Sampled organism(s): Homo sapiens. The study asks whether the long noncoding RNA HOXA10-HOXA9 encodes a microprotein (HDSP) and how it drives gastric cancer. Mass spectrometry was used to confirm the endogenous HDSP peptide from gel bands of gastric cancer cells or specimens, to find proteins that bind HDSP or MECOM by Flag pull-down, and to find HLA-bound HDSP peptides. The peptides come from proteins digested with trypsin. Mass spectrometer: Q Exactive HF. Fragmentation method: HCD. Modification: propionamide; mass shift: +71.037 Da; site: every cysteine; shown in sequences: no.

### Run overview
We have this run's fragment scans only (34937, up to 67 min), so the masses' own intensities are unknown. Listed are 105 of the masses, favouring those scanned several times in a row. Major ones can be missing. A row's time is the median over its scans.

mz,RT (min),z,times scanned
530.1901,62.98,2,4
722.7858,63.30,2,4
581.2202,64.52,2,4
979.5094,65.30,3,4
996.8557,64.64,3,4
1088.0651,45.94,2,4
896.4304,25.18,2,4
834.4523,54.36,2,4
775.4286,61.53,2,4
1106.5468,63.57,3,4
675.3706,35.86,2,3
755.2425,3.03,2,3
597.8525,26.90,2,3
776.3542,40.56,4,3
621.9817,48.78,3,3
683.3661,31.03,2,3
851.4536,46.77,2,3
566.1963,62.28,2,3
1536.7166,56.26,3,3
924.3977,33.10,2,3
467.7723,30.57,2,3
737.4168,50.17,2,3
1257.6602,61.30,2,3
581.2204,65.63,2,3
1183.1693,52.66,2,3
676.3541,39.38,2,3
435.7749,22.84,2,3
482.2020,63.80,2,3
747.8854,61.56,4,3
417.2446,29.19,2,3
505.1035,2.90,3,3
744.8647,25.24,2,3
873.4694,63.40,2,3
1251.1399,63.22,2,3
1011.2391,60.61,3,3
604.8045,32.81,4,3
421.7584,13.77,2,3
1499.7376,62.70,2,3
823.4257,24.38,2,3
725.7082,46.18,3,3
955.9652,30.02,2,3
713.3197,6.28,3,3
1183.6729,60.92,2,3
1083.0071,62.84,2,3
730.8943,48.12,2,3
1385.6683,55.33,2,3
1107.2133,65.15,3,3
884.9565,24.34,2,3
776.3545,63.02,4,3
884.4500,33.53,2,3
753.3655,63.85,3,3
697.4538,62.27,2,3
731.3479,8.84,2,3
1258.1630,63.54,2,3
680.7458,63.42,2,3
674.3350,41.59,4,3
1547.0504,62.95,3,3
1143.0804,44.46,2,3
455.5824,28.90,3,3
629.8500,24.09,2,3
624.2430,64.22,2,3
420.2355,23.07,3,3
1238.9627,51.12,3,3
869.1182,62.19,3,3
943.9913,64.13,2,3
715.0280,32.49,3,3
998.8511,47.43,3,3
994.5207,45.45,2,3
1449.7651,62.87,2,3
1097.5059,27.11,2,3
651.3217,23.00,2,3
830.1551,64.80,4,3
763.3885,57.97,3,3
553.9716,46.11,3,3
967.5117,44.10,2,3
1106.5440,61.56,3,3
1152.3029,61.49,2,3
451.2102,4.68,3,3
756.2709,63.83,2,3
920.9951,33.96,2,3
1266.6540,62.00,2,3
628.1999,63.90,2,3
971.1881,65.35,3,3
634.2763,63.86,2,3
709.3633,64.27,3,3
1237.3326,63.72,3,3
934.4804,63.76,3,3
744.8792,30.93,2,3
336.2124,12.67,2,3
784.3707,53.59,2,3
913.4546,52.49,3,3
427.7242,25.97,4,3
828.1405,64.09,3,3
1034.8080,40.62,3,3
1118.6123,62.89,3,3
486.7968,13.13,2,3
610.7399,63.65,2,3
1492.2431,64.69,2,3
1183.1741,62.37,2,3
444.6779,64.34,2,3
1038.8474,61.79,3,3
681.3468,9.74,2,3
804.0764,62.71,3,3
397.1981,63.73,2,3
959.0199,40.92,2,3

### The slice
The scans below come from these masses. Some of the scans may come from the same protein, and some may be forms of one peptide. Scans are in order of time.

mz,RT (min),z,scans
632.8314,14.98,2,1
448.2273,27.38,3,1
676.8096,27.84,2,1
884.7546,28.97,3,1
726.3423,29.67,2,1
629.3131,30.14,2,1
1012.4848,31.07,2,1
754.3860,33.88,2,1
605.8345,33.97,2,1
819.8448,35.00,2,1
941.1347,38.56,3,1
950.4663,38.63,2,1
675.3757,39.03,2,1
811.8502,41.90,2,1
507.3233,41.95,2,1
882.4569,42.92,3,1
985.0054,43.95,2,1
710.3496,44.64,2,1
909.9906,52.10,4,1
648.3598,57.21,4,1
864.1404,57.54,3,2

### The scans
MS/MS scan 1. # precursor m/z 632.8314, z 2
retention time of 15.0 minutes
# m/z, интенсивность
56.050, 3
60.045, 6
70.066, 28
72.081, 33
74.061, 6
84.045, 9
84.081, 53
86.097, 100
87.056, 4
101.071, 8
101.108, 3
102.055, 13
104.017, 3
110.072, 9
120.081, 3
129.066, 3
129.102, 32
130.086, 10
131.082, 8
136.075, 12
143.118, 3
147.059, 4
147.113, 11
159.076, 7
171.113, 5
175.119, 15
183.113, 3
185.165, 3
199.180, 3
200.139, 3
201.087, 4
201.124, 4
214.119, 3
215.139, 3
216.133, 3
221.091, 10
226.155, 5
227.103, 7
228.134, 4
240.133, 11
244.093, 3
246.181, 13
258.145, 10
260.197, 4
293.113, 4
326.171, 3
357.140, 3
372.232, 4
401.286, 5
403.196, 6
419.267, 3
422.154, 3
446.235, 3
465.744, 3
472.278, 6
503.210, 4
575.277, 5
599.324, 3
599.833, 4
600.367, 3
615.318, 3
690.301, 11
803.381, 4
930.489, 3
Explained peaks:
- 147.113: y1
- 246.181: y2
- 472.278: y4
- 600.367: y5
- 930.489: y8
- 465.744: y8^2
- 221.091: b2
- 129.102: y1-18
- 130.086: y1-17
- 403.196: b4-18
- 143.118: int. GI-28
- 171.113: int. GI
- 183.113: int. IS-18
- 201.124: int. IS
- 226.155: int. KP
- 227.103: int. PE
- 240.133: int. EK-18
- 244.093: int. NE
- 258.145: int. EK
- 326.171: int. PEV
- 60.045: immonium S
- 70.066: immonium P
- 72.081: immonium V
- 84.045: immonium E-18
- 84.081: immonium K-17
- 86.097: immonium L/I
- 87.056: immonium N
- 101.108: immonium K
- 102.055: immonium E
- 136.075: immonium Y
Best match: YGISNEKPEVK via the M+1 peak - 55%; else none of these - 45%

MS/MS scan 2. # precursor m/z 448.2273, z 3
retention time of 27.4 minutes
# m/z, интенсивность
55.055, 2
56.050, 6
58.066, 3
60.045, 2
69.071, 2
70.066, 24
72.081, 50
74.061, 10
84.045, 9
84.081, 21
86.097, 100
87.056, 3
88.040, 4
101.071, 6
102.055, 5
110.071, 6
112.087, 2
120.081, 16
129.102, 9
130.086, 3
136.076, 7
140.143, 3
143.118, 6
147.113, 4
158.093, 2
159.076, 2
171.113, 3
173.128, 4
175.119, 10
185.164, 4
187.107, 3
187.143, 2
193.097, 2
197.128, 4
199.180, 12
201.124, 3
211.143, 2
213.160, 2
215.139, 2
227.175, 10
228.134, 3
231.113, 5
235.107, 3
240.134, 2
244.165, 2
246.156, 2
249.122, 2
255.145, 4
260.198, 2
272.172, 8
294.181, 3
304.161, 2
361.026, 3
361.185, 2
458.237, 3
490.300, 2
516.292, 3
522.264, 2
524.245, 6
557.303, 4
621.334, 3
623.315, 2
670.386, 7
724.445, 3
Explained peaks:
- 175.119: y1
- 304.161: y2
- 524.245: y4
- 623.315: y5
- 158.093: y1-17
- 240.134: b2-18
- 173.128: int. SI-28
- 201.124: int. SI
- 235.107: int. FS
- 60.045: immonium S
- 72.081: immonium V
- 84.045: immonium E-18
- 84.081: immonium K-17
- 86.097: immonium L/I
- 88.040: immonium D
- 102.055: immonium E
- 112.087: immonium R-17
- 120.081: immonium F
- 136.076: immonium Y
Best match: KEFSIDVGYER - 90%
Source protein: Actin-related protein 3 (ACTR3, P61158)

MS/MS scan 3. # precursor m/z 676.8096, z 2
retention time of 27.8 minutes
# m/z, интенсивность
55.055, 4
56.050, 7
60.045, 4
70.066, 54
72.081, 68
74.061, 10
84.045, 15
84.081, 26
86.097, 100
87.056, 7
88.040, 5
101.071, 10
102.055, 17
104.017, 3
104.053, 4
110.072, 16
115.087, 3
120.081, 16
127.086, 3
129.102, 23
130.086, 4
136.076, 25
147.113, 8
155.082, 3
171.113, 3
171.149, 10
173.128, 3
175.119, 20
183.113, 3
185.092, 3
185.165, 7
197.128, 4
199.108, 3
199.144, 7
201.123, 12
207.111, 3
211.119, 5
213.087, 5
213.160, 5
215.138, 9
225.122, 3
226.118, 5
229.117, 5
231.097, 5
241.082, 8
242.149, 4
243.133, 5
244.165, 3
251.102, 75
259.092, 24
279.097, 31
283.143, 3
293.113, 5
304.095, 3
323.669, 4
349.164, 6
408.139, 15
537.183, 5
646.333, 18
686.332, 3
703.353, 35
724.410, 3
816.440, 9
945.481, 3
Explained peaks:
- 175.119: y1
- 349.164: y2
- 646.333: y5
- 323.669: y5^2
- 703.353: y6
- 816.440: y7
- 945.481: y8
- 279.097: b2
- 408.139: b3
- 537.183: b4
- 686.332: y6-17
- 88.040: a1
- 251.102: a2
- 127.086: int. GP-28
- 155.082: int. GP
- 171.113: int. IG
- 173.128: int. SI-28
- 183.113: int. SI-18
- 185.092: int. PS
- 201.123: int. SI
- 215.138: int. EI-28
- 225.122: int. EI-18
- 231.097: int. EE-28
- 241.082: int. EE-18
- 243.133: int. EI
- 259.092: int. EE
- 293.113: int. YE
- 60.045: immonium S
- 70.066: immonium P
- 84.045: immonium E-18
- 86.097: immonium L/I
- 102.055: immonium E
- 136.076: immonium Y
Best match: DYEEIGPSICR - 99%
Source protein: Actin-related protein 3 (ACTR3, P61158)

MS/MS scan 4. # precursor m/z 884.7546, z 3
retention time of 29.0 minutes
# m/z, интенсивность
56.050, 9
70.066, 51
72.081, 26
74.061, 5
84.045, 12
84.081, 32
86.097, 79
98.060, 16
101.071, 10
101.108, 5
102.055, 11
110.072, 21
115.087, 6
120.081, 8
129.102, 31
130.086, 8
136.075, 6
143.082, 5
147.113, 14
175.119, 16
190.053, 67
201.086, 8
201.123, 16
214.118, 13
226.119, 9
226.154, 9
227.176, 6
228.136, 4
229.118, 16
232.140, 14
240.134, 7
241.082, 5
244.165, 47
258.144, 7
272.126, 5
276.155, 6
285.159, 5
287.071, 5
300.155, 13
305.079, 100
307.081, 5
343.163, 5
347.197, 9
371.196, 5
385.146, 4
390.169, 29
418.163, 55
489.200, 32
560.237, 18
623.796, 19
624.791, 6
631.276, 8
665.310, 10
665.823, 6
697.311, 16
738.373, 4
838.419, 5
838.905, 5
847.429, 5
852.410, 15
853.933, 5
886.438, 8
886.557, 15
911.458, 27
Explained peaks:
- 147.113: y1
- 74.061: y1^2
- 276.155: y2
- 911.458: y17^2
- 190.053: b1
- 305.079: b2
- 418.163: b3
- 489.200: b4
- 560.237: b5
- 631.276: b6
- 129.102: y1-18
- 130.086: y1-17
- 258.144: y2-18
- 853.933: y16-18^2
- 241.082: b2-64
- 287.071: b2-18
- 390.169: a3
- 115.087: int. AA-28
- 143.082: int. AA
- 201.086: int. AE
- 201.123: int. DL-28
- 214.118: int. AAA
- 226.119: int. PGA
- 229.118: int. DL
- 272.126: int. AAE
- 300.155: int. DLA
- 343.163: int. AAAE
- 70.066: immonium P
- 72.081: immonium V
- 84.045: immonium E-18
- 84.081: immonium K-17
- 86.097: immonium L/I
- 101.071: immonium Q
- 101.108: immonium K
- 102.055: immonium E
- 110.072: immonium H
Best match: [Acetyl]-M[Oxidation]DLAAAAEPGAGSQHLEVRDEVAEK - 90%
Source protein: DNA replication licensing factor MCM6 (MCM6, Q14566)

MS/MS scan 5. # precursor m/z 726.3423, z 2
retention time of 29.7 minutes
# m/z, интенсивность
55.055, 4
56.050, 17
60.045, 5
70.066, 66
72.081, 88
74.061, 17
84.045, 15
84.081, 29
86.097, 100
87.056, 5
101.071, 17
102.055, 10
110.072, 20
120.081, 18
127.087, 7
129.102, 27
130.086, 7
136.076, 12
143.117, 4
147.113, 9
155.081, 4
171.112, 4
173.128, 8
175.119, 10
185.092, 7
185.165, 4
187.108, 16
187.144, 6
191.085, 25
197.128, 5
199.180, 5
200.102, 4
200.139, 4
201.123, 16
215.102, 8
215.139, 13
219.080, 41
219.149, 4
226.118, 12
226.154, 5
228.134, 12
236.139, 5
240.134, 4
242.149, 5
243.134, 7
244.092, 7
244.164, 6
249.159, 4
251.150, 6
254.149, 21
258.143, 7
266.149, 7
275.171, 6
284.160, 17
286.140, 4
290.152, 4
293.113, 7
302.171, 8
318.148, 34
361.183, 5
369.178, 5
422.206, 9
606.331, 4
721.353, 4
Explained peaks:
- 147.113: y1
- 275.171: y2
- 422.206: y3
- 606.331: y5
- 721.353: y6
- 361.183: y6^2
- 219.080: b2
- 318.148: b3
- 129.102: y1-18
- 130.086: y1-17
- 258.143: y2-17
- 155.081: b2-64
- 254.149: b3-64
- 191.085: a2
- 290.152: a3
- 286.140: int. DAV
- 72.081: immonium V
- 84.045: immonium Q-17
- 84.081: immonium K-17
- 86.097: immonium L/I
- 101.071: immonium Q
Best match: M[Oxidation]AVQDAVDALM[Oxidation]QK - 99%
Source protein: Ran GTPase-activating protein 1 (RANGAP1, P46060)

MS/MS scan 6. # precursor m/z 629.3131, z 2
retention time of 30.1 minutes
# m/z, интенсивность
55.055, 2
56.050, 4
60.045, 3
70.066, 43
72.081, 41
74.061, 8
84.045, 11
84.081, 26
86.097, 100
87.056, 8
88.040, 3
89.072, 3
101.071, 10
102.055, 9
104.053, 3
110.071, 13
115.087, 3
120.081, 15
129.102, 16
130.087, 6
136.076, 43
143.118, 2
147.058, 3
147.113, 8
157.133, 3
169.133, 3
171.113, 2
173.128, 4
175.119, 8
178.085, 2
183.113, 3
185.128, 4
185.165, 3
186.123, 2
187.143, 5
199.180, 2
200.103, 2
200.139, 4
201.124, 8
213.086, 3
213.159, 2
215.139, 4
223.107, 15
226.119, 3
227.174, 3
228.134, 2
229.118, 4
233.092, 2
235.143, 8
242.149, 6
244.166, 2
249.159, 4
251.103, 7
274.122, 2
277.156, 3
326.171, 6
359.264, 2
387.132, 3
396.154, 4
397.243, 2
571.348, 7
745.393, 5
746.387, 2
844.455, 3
Explained peaks:
- 147.113: y1
- 359.264: y3
- 571.348: y5
- 745.393: y6
- 844.455: y7
- 251.103: b2
- 129.102: y1-18
- 130.087: y1-17
- 233.092: b2-18
- 396.154: b3-18
- 223.107: a2
- 185.165: int. LV-28
- 201.124: int. DL-28
- 213.086: int. PD
- 213.159: int. LV
- 229.118: int. DL
- 274.122: int. VC
- 326.171: int. PDL
- 387.132: int. CPD
- 60.045: immonium S
- 70.066: immonium P
- 72.081: immonium V
- 84.081: immonium K-17
- 86.097: immonium L/I
- 88.040: immonium D
- 136.076: immonium Y
Best match: YSYVCPDLVK - 99%
Source protein: Actin-related protein 3 (ACTR3, P61158)

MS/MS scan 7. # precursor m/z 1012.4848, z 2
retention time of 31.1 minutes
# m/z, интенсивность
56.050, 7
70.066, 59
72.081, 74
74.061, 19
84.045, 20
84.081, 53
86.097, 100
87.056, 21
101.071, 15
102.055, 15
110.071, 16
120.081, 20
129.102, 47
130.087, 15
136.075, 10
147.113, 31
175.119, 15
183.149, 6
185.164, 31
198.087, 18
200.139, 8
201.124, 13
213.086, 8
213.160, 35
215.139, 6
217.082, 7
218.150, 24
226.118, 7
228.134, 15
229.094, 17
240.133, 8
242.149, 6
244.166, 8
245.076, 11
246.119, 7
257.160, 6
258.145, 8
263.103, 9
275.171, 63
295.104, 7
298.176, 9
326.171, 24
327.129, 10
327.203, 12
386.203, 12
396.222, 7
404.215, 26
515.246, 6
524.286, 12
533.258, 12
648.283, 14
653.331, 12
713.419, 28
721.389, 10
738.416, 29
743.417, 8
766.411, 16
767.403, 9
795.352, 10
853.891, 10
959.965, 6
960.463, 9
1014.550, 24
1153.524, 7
Explained peaks:
- 147.113: y1
- 275.171: y2
- 404.215: y3
- 533.258: y4
- 326.171: b3
- 129.102: y1-18
- 130.087: y1-17
- 257.160: y2-18
- 258.145: y2-17
- 386.203: y3-18
- 515.246: y4-18
- 298.176: a3
- 70.066: immonium P
- 72.081: immonium V
- 84.045: immonium E-18
- 84.081: immonium K-17
- 87.056: immonium N
- 101.071: immonium Q
- 102.055: immonium E
- 136.075: immonium Y
Best match: PVEEVKYM[Oxidation]KNGAEEEQK - 50%; else KPSQADM[Oxidation]LHSKHDEEQK - 30%; else none of these - 20%
More than one peptide fits the precursor and some of the fragments.

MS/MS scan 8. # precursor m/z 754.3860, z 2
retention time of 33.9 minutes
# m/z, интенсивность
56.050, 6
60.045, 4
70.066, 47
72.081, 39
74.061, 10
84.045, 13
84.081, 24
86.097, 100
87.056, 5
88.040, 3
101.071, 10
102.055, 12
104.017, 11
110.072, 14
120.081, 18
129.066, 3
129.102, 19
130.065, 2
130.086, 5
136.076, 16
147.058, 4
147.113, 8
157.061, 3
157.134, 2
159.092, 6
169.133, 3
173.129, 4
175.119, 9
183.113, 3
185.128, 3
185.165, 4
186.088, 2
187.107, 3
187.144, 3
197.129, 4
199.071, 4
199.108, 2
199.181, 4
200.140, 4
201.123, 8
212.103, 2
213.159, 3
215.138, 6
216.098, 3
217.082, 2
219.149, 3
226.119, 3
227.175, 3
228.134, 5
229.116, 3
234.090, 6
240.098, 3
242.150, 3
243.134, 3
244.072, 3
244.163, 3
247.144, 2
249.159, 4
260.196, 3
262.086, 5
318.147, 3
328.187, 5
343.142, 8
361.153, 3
Explained peaks:
- 147.113: y1
- 260.196: y2
- 262.086: b2
- 361.153: b3
- 129.102: y1-18
- 130.086: y1-17
- 244.072: b2-18
- 343.142: b3-18
- 147.058: a1
- 234.090: a2
- 60.045: immonium S
- 72.081: immonium V
- 74.061: immonium T
- 84.045: immonium E-18
- 84.081: immonium K-17
- 86.097: immonium L/I
- 87.056: immonium N
- 102.055: immonium E
Best match: CSVTLLNETESLK - 90%
Source protein: Metastasis-associated protein MTA1 (MTA1, Q13330)

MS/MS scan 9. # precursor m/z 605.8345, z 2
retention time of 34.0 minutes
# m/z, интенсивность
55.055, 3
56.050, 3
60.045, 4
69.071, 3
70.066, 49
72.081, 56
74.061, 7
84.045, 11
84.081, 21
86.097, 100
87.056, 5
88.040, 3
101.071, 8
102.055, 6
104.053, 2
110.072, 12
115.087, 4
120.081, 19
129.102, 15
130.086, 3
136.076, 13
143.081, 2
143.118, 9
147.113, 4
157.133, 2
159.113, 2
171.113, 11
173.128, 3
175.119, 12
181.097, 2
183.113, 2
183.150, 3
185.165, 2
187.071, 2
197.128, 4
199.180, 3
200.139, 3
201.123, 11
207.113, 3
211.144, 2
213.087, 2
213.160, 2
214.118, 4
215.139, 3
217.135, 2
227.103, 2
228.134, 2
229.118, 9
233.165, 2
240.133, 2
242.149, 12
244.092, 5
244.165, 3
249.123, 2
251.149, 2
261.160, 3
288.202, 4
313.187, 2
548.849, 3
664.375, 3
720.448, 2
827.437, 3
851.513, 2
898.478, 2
Explained peaks:
- 175.119: y1
- 664.375: y5
- 827.437: y6
- 898.478: y7
- 171.113: b2
- 242.149: b3
- 313.187: b4
- 143.118: a2
- 115.087: int. AA-28
- 143.081: int. AA
- 214.118: int. AAA
- 233.165: int. FL-28
- 249.123: int. TF
- 261.160: int. FL
- 72.081: immonium V
- 74.061: immonium T
- 84.045: immonium Q-17
- 86.097: immonium L/I
- 101.071: immonium Q
- 120.081: immonium F
- 136.076: immonium Y
Best match: AVAAAYTFLQR - 98%
Source protein: Endoplasmic reticulum protein SC65 (P3H4, Q92791)

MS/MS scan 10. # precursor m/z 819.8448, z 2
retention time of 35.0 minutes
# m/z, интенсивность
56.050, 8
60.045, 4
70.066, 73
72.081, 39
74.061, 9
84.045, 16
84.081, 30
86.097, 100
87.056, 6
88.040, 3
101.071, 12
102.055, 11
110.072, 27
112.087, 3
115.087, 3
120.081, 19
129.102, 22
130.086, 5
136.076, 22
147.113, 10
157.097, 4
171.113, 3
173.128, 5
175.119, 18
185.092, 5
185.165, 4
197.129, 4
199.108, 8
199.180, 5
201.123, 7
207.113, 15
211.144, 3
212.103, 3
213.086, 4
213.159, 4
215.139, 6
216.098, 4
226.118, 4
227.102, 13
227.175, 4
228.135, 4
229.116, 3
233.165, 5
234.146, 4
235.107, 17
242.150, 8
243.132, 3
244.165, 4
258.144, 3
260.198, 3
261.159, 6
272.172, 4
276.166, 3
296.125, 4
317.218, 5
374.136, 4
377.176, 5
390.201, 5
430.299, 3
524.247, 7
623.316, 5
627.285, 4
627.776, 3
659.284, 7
Explained peaks:
- 175.119: y1
- 377.176: y3
- 524.247: y4
- 623.316: y5
- 659.284: y10^2
- 235.107: b2
- 627.285: y10-64^2
- 207.113: a2
- 374.136: int. PEM[Oxidation]
- 60.045: immonium S
- 70.066: immonium P
- 72.081: immonium V
- 84.045: immonium E-18
- 88.040: immonium D
- 102.055: immonium E
- 112.087: immonium R-17
- 120.081: immonium F
- 136.076: immonium Y
Best match: YASPEM[Oxidation]CFVFSDR - 99%
Source protein: Adenylosuccinate lyase (ADSL, P30566)

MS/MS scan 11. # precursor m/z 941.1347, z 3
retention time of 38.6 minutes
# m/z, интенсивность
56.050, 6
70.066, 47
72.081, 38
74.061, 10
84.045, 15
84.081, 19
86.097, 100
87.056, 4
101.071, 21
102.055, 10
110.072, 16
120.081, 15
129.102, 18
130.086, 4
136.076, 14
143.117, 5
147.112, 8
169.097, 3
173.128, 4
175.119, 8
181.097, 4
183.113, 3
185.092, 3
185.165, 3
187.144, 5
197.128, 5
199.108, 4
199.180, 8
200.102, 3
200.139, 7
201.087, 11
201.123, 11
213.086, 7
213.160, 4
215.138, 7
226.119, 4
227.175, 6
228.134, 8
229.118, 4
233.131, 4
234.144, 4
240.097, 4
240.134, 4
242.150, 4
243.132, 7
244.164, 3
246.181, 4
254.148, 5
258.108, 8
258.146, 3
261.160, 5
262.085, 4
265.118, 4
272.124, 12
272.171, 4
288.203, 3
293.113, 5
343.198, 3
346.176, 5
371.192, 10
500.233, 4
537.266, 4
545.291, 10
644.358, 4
Explained peaks:
- 147.112: y1
- 74.061: y1^2
- 234.144: y2
- 545.291: y5
- 644.358: y6
- 201.087: b2
- 272.124: b3
- 371.192: b4
- 500.233: b5
- 129.102: y1-18
- 130.086: y1-17
- 343.198: a4
- 185.092: int. PD-28
- 185.165: int. IV-28
- 187.144: int. TL-28
- 197.128: int. VP
- 199.180: int. LI-28
- 200.102: int. AQ
- 201.123: int. VE-28
- 213.086: int. PD
- 213.160: int. IV
- 215.138: int. TL
- 227.175: int. LI
- 229.118: int. VE
- 70.066: immonium P
- 72.081: immonium V
- 84.045: immonium E-18
- 84.081: immonium K-17
- 86.097: immonium L/I
- 101.071: immonium Q
- 102.055: immonium E
- 120.081: immonium F
Best match: AEAVESAQAGDKCDFTGTLIVVPDVSK - 45%; else none of these - 55%
Source protein: DNA replication licensing factor MCM6 (MCM6, Q14566), if the peptide is right

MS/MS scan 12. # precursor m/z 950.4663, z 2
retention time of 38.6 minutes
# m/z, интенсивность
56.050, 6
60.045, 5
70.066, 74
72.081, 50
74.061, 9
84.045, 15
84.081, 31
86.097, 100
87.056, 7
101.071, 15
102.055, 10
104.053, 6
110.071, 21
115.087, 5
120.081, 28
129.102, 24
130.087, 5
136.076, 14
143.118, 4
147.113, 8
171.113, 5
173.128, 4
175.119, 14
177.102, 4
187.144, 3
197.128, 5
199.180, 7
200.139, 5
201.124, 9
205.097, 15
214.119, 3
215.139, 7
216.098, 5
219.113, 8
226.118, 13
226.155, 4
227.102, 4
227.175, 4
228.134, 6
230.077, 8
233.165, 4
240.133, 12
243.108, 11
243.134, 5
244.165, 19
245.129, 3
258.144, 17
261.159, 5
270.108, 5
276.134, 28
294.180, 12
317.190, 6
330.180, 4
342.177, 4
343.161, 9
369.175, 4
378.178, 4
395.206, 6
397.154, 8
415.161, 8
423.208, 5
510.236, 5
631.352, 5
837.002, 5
Explained peaks:
- 175.119: y1
- 317.190: y3
- 631.352: y6
- 205.097: b2
- 276.134: b3
- 177.102: a2
- 60.045: immonium S
- 70.066: immonium P
- 72.081: immonium V
- 74.061: immonium T
- 84.045: immonium E-18
- 84.081: immonium K-17
- 102.055: immonium E
- 120.081: immonium F
Best match: GFAFVTFESPADAKDAAR - 90%
Source protein: RNA-binding motif protein, X chromosome (RBMX, P38159) (or a close relative)

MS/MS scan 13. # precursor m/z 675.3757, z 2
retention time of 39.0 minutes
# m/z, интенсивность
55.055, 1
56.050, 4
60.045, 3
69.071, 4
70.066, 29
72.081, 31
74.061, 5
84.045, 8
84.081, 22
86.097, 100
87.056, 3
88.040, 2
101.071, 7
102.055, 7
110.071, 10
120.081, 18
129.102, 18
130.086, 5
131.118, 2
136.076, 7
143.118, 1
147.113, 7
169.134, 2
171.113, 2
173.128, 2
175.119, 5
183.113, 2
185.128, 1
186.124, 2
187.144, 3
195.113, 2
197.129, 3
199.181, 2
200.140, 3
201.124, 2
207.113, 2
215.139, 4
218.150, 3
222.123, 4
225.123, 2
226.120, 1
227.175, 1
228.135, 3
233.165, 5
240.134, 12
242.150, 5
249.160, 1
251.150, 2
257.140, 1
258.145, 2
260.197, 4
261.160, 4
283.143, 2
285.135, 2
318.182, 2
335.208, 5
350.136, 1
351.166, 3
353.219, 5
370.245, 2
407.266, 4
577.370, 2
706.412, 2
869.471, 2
Explained peaks:
- 147.113: y1
- 260.197: y2
- 407.266: y3
- 577.370: y5
- 706.412: y6
- 869.471: y7
- 240.134: b2
- 353.219: b3
- 129.102: y1-18
- 130.086: y1-17
- 222.123: b2-18
- 335.208: b3-18
- 84.045: a1
- 143.118: int. GI-28
- 171.113: int. GI
- 233.165: int. IF-28
- 242.150: int. LQ
- 261.160: int. IF
- 318.182: int. GIF
- 350.136: int. YEG
- 370.245: int. KLQ
- 84.081: immonium K-17
- 86.097: immonium L/I
- 101.071: immonium Q
- 102.055: immonium E
- 120.081: immonium F
- 136.076: immonium Y
Best match: [Gln->pyro-Glu]-QKLQYEGIFIK - 99%
Source protein: Splicing factor 3A subunit 1 (SF3A1, Q15459)

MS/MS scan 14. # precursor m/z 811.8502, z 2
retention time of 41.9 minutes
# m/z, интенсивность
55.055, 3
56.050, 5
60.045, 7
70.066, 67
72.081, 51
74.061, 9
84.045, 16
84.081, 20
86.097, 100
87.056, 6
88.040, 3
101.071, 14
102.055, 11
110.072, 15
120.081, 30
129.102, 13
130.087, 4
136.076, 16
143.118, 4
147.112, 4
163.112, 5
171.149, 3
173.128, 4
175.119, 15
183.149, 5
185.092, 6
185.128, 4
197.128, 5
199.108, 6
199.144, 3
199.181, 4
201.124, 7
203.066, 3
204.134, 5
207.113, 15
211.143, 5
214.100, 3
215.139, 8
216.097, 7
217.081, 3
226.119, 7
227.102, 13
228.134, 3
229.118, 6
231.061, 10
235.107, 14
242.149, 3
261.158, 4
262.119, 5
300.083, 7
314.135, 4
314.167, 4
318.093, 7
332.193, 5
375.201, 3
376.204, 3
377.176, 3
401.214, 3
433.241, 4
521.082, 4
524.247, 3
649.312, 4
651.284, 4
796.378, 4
Compared with scan 10, this peptide measures about 15.99 Da lighter. Recurring here: that scan's b2, y1, y3 and y4. Shifted by that mass, divided by the ion's charge: scan 10's y10^2 to 651.284.
Explained peaks:
- 175.119: y1
- 377.176: y3
- 524.247: y4
- 651.284: y10^2
- 235.107: b2
- 207.113: a2
- 314.135: int. SPE
- 60.045: immonium S
- 70.066: immonium P
- 72.081: immonium V
- 84.045: immonium E-18
- 88.040: immonium D
- 102.055: immonium E
- 120.081: immonium F
- 136.076: immonium Y
Best match: YASPEMCFVFSDR - 90%
Source protein: Adenylosuccinate lyase (ADSL, P30566)

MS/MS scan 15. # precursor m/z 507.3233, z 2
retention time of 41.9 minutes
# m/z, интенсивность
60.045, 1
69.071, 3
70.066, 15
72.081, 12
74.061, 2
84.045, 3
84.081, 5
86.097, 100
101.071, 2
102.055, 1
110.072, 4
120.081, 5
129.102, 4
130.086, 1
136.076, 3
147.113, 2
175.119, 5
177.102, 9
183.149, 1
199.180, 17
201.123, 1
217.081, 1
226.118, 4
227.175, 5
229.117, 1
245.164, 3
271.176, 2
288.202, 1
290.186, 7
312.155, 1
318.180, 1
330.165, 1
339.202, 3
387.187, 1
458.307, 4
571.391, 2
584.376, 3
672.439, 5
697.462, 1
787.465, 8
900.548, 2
Explained peaks:
- 175.119: y1
- 288.202: y2
- 458.307: y4
- 571.391: y5
- 672.439: y6
- 787.465: y7
- 900.548: y8
- 227.175: b2
- 271.176: y2-17
- 199.180: a2
- 201.123: int. LD-28
- 217.081: int. DT
- 229.117: int. LD
- 312.155: int. LDT-18
- 330.165: int. LDT
- 387.187: int. DTLG
- 74.061: immonium T
- 86.097: immonium L/I
Best match: ILDTLGLLR - 99%
Source protein: Kanadaptin (SLC4A1AP, Q9BWU0)

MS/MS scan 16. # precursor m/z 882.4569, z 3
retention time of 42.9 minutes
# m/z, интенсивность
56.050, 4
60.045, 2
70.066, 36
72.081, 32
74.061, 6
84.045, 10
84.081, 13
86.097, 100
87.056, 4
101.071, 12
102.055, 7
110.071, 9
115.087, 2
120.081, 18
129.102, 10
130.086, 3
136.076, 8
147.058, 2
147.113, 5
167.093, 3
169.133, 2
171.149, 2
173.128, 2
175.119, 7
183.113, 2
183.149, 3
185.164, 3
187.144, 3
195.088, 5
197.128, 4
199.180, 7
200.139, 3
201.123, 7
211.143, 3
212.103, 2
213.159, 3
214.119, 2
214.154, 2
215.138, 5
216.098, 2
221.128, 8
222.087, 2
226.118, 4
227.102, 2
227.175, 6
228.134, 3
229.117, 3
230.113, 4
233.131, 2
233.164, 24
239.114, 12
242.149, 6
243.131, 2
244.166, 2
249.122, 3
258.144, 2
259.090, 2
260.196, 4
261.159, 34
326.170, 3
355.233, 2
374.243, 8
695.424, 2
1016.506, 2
Explained peaks: none
Best match: unknown

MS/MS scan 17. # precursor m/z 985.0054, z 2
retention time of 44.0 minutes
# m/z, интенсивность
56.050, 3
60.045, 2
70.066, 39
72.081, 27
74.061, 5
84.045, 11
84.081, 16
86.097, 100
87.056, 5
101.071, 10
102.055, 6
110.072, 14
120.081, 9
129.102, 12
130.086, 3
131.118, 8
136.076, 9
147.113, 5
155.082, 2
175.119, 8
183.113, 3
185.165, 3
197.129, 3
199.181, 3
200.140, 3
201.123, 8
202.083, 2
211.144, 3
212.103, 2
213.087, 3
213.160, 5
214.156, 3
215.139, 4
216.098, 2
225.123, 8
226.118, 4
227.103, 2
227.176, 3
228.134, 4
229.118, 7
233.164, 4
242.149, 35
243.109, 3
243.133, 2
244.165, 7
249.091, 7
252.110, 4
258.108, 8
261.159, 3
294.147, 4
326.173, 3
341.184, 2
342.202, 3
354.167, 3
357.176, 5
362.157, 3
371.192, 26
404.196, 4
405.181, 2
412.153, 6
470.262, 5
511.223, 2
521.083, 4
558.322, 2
Explained peaks:
- 147.113: y1
- 294.147: y2
- 242.149: b2
- 371.192: b3
- 470.262: b4
- 129.102: y1-18
- 130.086: y1-17
- 404.196: y3-18
- 405.181: y3-17
- 558.322: y5-64
- 225.123: b2-17
- 354.167: b3-17
- 214.156: a2
- 183.113: int. SL-18
- 185.165: int. VL-28
- 197.129: int. LT-18
- 201.123: int. SL
- 202.083: int. NS
- 213.160: int. VL
- 215.139: int. LT
- 216.098: int. TN
- 229.118: int. EV
- 258.108: int. QE
- 342.202: int. EVL
- 357.176: int. QEV
- 60.045: immonium S
- 72.081: immonium V
- 74.061: immonium T
- 84.045: immonium E-18
- 84.081: immonium K-17
- 86.097: immonium L/I
- 87.056: immonium N
- 101.071: immonium Q
- 102.055: immonium E
- 136.076: immonium Y
Best match: LQEVLDYLTNSASLQM[Oxidation]K - 90%
Source protein: NEDD8-activating enzyme E1 catalytic subunit (UBA3, Q8TBC4)

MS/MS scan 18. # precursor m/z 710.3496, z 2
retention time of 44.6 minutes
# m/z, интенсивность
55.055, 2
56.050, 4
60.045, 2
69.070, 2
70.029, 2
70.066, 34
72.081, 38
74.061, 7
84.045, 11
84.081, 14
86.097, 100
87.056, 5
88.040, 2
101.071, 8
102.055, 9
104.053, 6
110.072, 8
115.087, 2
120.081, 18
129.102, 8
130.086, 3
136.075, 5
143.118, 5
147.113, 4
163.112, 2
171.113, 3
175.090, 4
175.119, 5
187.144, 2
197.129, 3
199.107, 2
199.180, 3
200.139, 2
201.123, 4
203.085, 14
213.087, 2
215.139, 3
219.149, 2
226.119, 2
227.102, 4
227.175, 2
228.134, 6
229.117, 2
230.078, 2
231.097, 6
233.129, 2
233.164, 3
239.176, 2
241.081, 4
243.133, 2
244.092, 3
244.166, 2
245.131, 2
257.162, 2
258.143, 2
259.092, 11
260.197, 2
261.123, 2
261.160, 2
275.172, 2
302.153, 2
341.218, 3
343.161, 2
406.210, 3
Explained peaks:
- 147.113: y1
- 275.172: y2
- 406.210: y3
- 203.085: b2
- 302.153: b3
- 129.102: y1-18
- 130.086: y1-17
- 257.162: y2-18
- 258.143: y2-17
- 175.090: a2
- 143.118: int. AV-28
- 171.113: int. AV
- 200.139: int. VQ-28
- 228.134: int. VQ
- 244.092: int. QD
- 245.131: int. LM
- 343.161: int. VQD
- 72.081: immonium V
- 84.045: immonium Q-17
- 84.081: immonium K-17
- 86.097: immonium L/I
- 88.040: immonium D
- 101.071: immonium Q
- 104.053: immonium M
Best match: MAVQDAVDALMQK - 90%
Source protein: Ran GTPase-activating protein 1 (RANGAP1, P46060)

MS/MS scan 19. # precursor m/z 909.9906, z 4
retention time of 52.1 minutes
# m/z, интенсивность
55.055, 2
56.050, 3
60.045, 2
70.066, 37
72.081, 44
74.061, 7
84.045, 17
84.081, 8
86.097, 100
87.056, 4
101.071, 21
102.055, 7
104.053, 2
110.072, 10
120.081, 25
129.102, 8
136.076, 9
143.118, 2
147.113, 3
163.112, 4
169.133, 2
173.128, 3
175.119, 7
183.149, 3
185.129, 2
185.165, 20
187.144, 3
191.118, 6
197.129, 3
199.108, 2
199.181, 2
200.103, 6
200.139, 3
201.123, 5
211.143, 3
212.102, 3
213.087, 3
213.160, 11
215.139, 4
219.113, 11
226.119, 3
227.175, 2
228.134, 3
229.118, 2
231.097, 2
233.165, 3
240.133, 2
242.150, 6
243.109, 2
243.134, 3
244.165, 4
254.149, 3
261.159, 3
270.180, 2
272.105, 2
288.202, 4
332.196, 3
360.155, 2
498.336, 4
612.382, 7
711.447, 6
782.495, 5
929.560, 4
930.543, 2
Explained peaks:
- 175.119: y1
- 288.202: y2
- 498.336: y4
- 612.382: y5
- 711.447: y6
- 782.495: y7
- 929.560: y8
- 213.160: b2
- 270.180: b3
- 185.165: a2
- 183.149: int. PL-28
- 185.129: int. AL
- 187.144: int. TL-28
- 191.118: int. AF-28
- 197.129: int. TL-18
- 199.181: int. LL-28
- 200.103: int. AQ
- 200.139: int. IN-28
- 201.123: int. EV-28
- 211.143: int. PL
- 212.102: int. NP
- 215.139: int. TL
- 219.113: int. AF
- 226.119: int. PQ
- 227.175: int. LL
- 228.134: int. IN
- 229.118: int. EV
- 243.109: int. QN
- 243.134: int. LE
- 70.066: immonium P
- 72.081: immonium V
- 74.061: immonium T
- 84.045: immonium E-18
- 86.097: immonium L/I
- 87.056: immonium N
- 101.071: immonium Q
- 102.055: immonium E
- 104.053: immonium M
- 110.072: immonium H
- 120.081: immonium F
Best match: VIGTLEEVHM[Oxidation]PQNGINHPGITALAQAFAVNPLLR - 90%
Source protein: Ran GTPase-activating protein 1 (RANGAP1, P46060)

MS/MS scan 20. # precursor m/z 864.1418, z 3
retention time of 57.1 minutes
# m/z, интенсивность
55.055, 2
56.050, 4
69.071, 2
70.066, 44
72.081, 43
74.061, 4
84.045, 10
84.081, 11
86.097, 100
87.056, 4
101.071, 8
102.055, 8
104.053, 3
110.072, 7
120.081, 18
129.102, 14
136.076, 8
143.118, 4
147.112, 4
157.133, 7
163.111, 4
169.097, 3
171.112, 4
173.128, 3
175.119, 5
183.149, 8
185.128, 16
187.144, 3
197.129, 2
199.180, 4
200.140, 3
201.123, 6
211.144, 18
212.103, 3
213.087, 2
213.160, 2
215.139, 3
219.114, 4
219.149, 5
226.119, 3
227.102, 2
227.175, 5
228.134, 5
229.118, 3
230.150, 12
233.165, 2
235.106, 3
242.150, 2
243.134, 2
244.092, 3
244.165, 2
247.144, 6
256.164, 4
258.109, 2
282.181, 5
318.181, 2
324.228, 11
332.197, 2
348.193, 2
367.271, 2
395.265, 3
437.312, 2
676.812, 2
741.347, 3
Explained peaks:
- 175.119: y1
- 741.347: y6
- 676.812: y12^2
- 185.128: b2
- 256.164: b3
- 157.133: a2
- 169.097: int. AP
- 173.128: int. VT-28
- 183.149: int. PL-28
- 199.180: int. LL-28
- 201.123: int. VT
- 211.144: int. PL
- 212.103: int. PN
- 215.139: int. LE-28
- 219.114: int. AF
- 219.149: int. FV-28
- 227.175: int. LL
- 230.150: int. TK
- 235.106: int. SF
- 243.134: int. LE
- 247.144: int. FV
- 282.181: int. LAP
- 318.181: int. AFV
- 324.228: int. PLL
- 332.197: int. LAF
- 348.193: int. FVT
- 395.265: int. LAPL
- 437.312: int. PLLL
- 70.066: immonium P
- 72.081: immonium V
- 74.061: immonium T
- 84.045: immonium E-18
- 84.081: immonium K-17
- 86.097: immonium L/I
- 87.056: immonium N
- 102.055: immonium E
- 120.081: immonium F
Best match: ALAPLLLAFVTKPNSALESCSFAR - 60%; else none of these - 40%
Source protein: Ran GTPase-activating protein 1 (RANGAP1, P46060), if the peptide is right

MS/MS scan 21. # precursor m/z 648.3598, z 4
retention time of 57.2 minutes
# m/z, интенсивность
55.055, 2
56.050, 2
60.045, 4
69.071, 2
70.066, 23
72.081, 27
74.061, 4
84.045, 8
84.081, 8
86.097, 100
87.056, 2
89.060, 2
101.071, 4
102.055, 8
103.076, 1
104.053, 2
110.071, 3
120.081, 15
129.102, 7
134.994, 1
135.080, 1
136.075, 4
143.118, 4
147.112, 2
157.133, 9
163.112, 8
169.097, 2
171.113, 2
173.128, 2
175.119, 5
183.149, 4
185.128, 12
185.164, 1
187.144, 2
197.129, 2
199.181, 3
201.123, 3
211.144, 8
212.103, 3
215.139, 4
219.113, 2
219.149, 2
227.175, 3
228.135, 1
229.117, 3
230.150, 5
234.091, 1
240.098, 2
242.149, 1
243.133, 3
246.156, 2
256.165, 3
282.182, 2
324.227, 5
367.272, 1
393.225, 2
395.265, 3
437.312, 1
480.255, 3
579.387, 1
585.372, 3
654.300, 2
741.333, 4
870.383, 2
Explained peaks:
- 175.119: y1
- 246.156: y2
- 393.225: y3
- 480.255: y4
- 654.300: y5
- 741.333: y6
- 870.383: y7
- 185.128: b2
- 256.165: b3
- 579.387: b6
- 157.133: a2
- 169.097: int. AP
- 173.128: int. VT-28
- 183.149: int. PL-28
- 199.181: int. LL-28
- 201.123: int. VT
- 211.144: int. PL
- 212.103: int. PN
- 215.139: int. LE-28
- 219.113: int. AF
- 227.175: int. LL
- 230.150: int. TK
- 243.133: int. LE
- 282.182: int. LAP
- 324.227: int. PLL
- 395.265: int. LAPL
- 437.312: int. PLLL
- 60.045: immonium S
- 70.066: immonium P
- 72.081: immonium V
- 74.061: immonium T
- 84.045: immonium E-18
- 84.081: immonium K-17
- 86.097: immonium L/I
- 87.056: immonium N
- 102.055: immonium E
- 120.081: immonium F
Best match: ALAPLLLAFVTKPNSALESCSFAR - 90%
Source protein: Ran GTPase-activating protein 1 (RANGAP1, P46060)

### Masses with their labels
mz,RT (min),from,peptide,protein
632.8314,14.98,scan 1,YGISNEKPEVK via the M+1 peak (uncertain),-
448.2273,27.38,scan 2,KEFSIDVGYER,ACTR3
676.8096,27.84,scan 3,DYEEIGPSICR,ACTR3
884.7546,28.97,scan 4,[Acetyl]-M[Oxidation]DLAAAAEPGAGSQHLEVRDEVAEK,MCM6
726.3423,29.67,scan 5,M[Oxidation]AVQDAVDALM[Oxidation]QK,RANGAP1
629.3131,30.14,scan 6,YSYVCPDLVK,ACTR3
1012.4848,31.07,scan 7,PVEEVKYM[Oxidation]KNGAEEEQK (only a guess),-
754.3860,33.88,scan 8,CSVTLLNETESLK,MTA1
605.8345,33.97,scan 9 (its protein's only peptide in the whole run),AVAAAYTFLQR,P3H4 (rests on one peptide)
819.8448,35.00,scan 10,YASPEM[Oxidation]CFVFSDR,ADSL
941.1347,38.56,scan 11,AEAVESAQAGDKCDFTGTLIVVPDVSK (only a guess),"MCM6, if the peptide is right"
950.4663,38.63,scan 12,GFAFVTFESPADAKDAAR,RBMX (or a close relative)
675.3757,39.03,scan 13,[Gln->pyro-Glu]-QKLQYEGIFIK,SF3A1
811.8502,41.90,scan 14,YASPEMCFVFSDR,ADSL
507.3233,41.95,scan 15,ILDTLGLLR,SLC4A1AP
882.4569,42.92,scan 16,unlabelled,-
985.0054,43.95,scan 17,LQEVLDYLTNSASLQM[Oxidation]K,UBA3
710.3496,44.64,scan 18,MAVQDAVDALMQK,RANGAP1
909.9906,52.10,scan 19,VIGTLEEVHM[Oxidation]PQNGINHPGITALAQAFAVNPLLR,RANGAP1
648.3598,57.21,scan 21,ALAPLLLAFVTKPNSALESCSFAR,RANGAP1
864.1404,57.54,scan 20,ALAPLLLAFVTKPNSALESCSFAR (uncertain),"RANGAP1, if the peptide is right"

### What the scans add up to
- Scans 2, 3 and 6: 3 peptides of Actin-related protein 3 (ACTR3, P61158). These scans cover residues 231-240, 265-275 and 399-409 of its 418 residues.
- Scans 5, 18, 19 and 21: 3 peptides of Ran GTPase-activating protein 1 (RANGAP1, P46060). These scans cover residues 206-239, 488-500 and 554-577 of its 587 residues. Scan 20 may belong here too.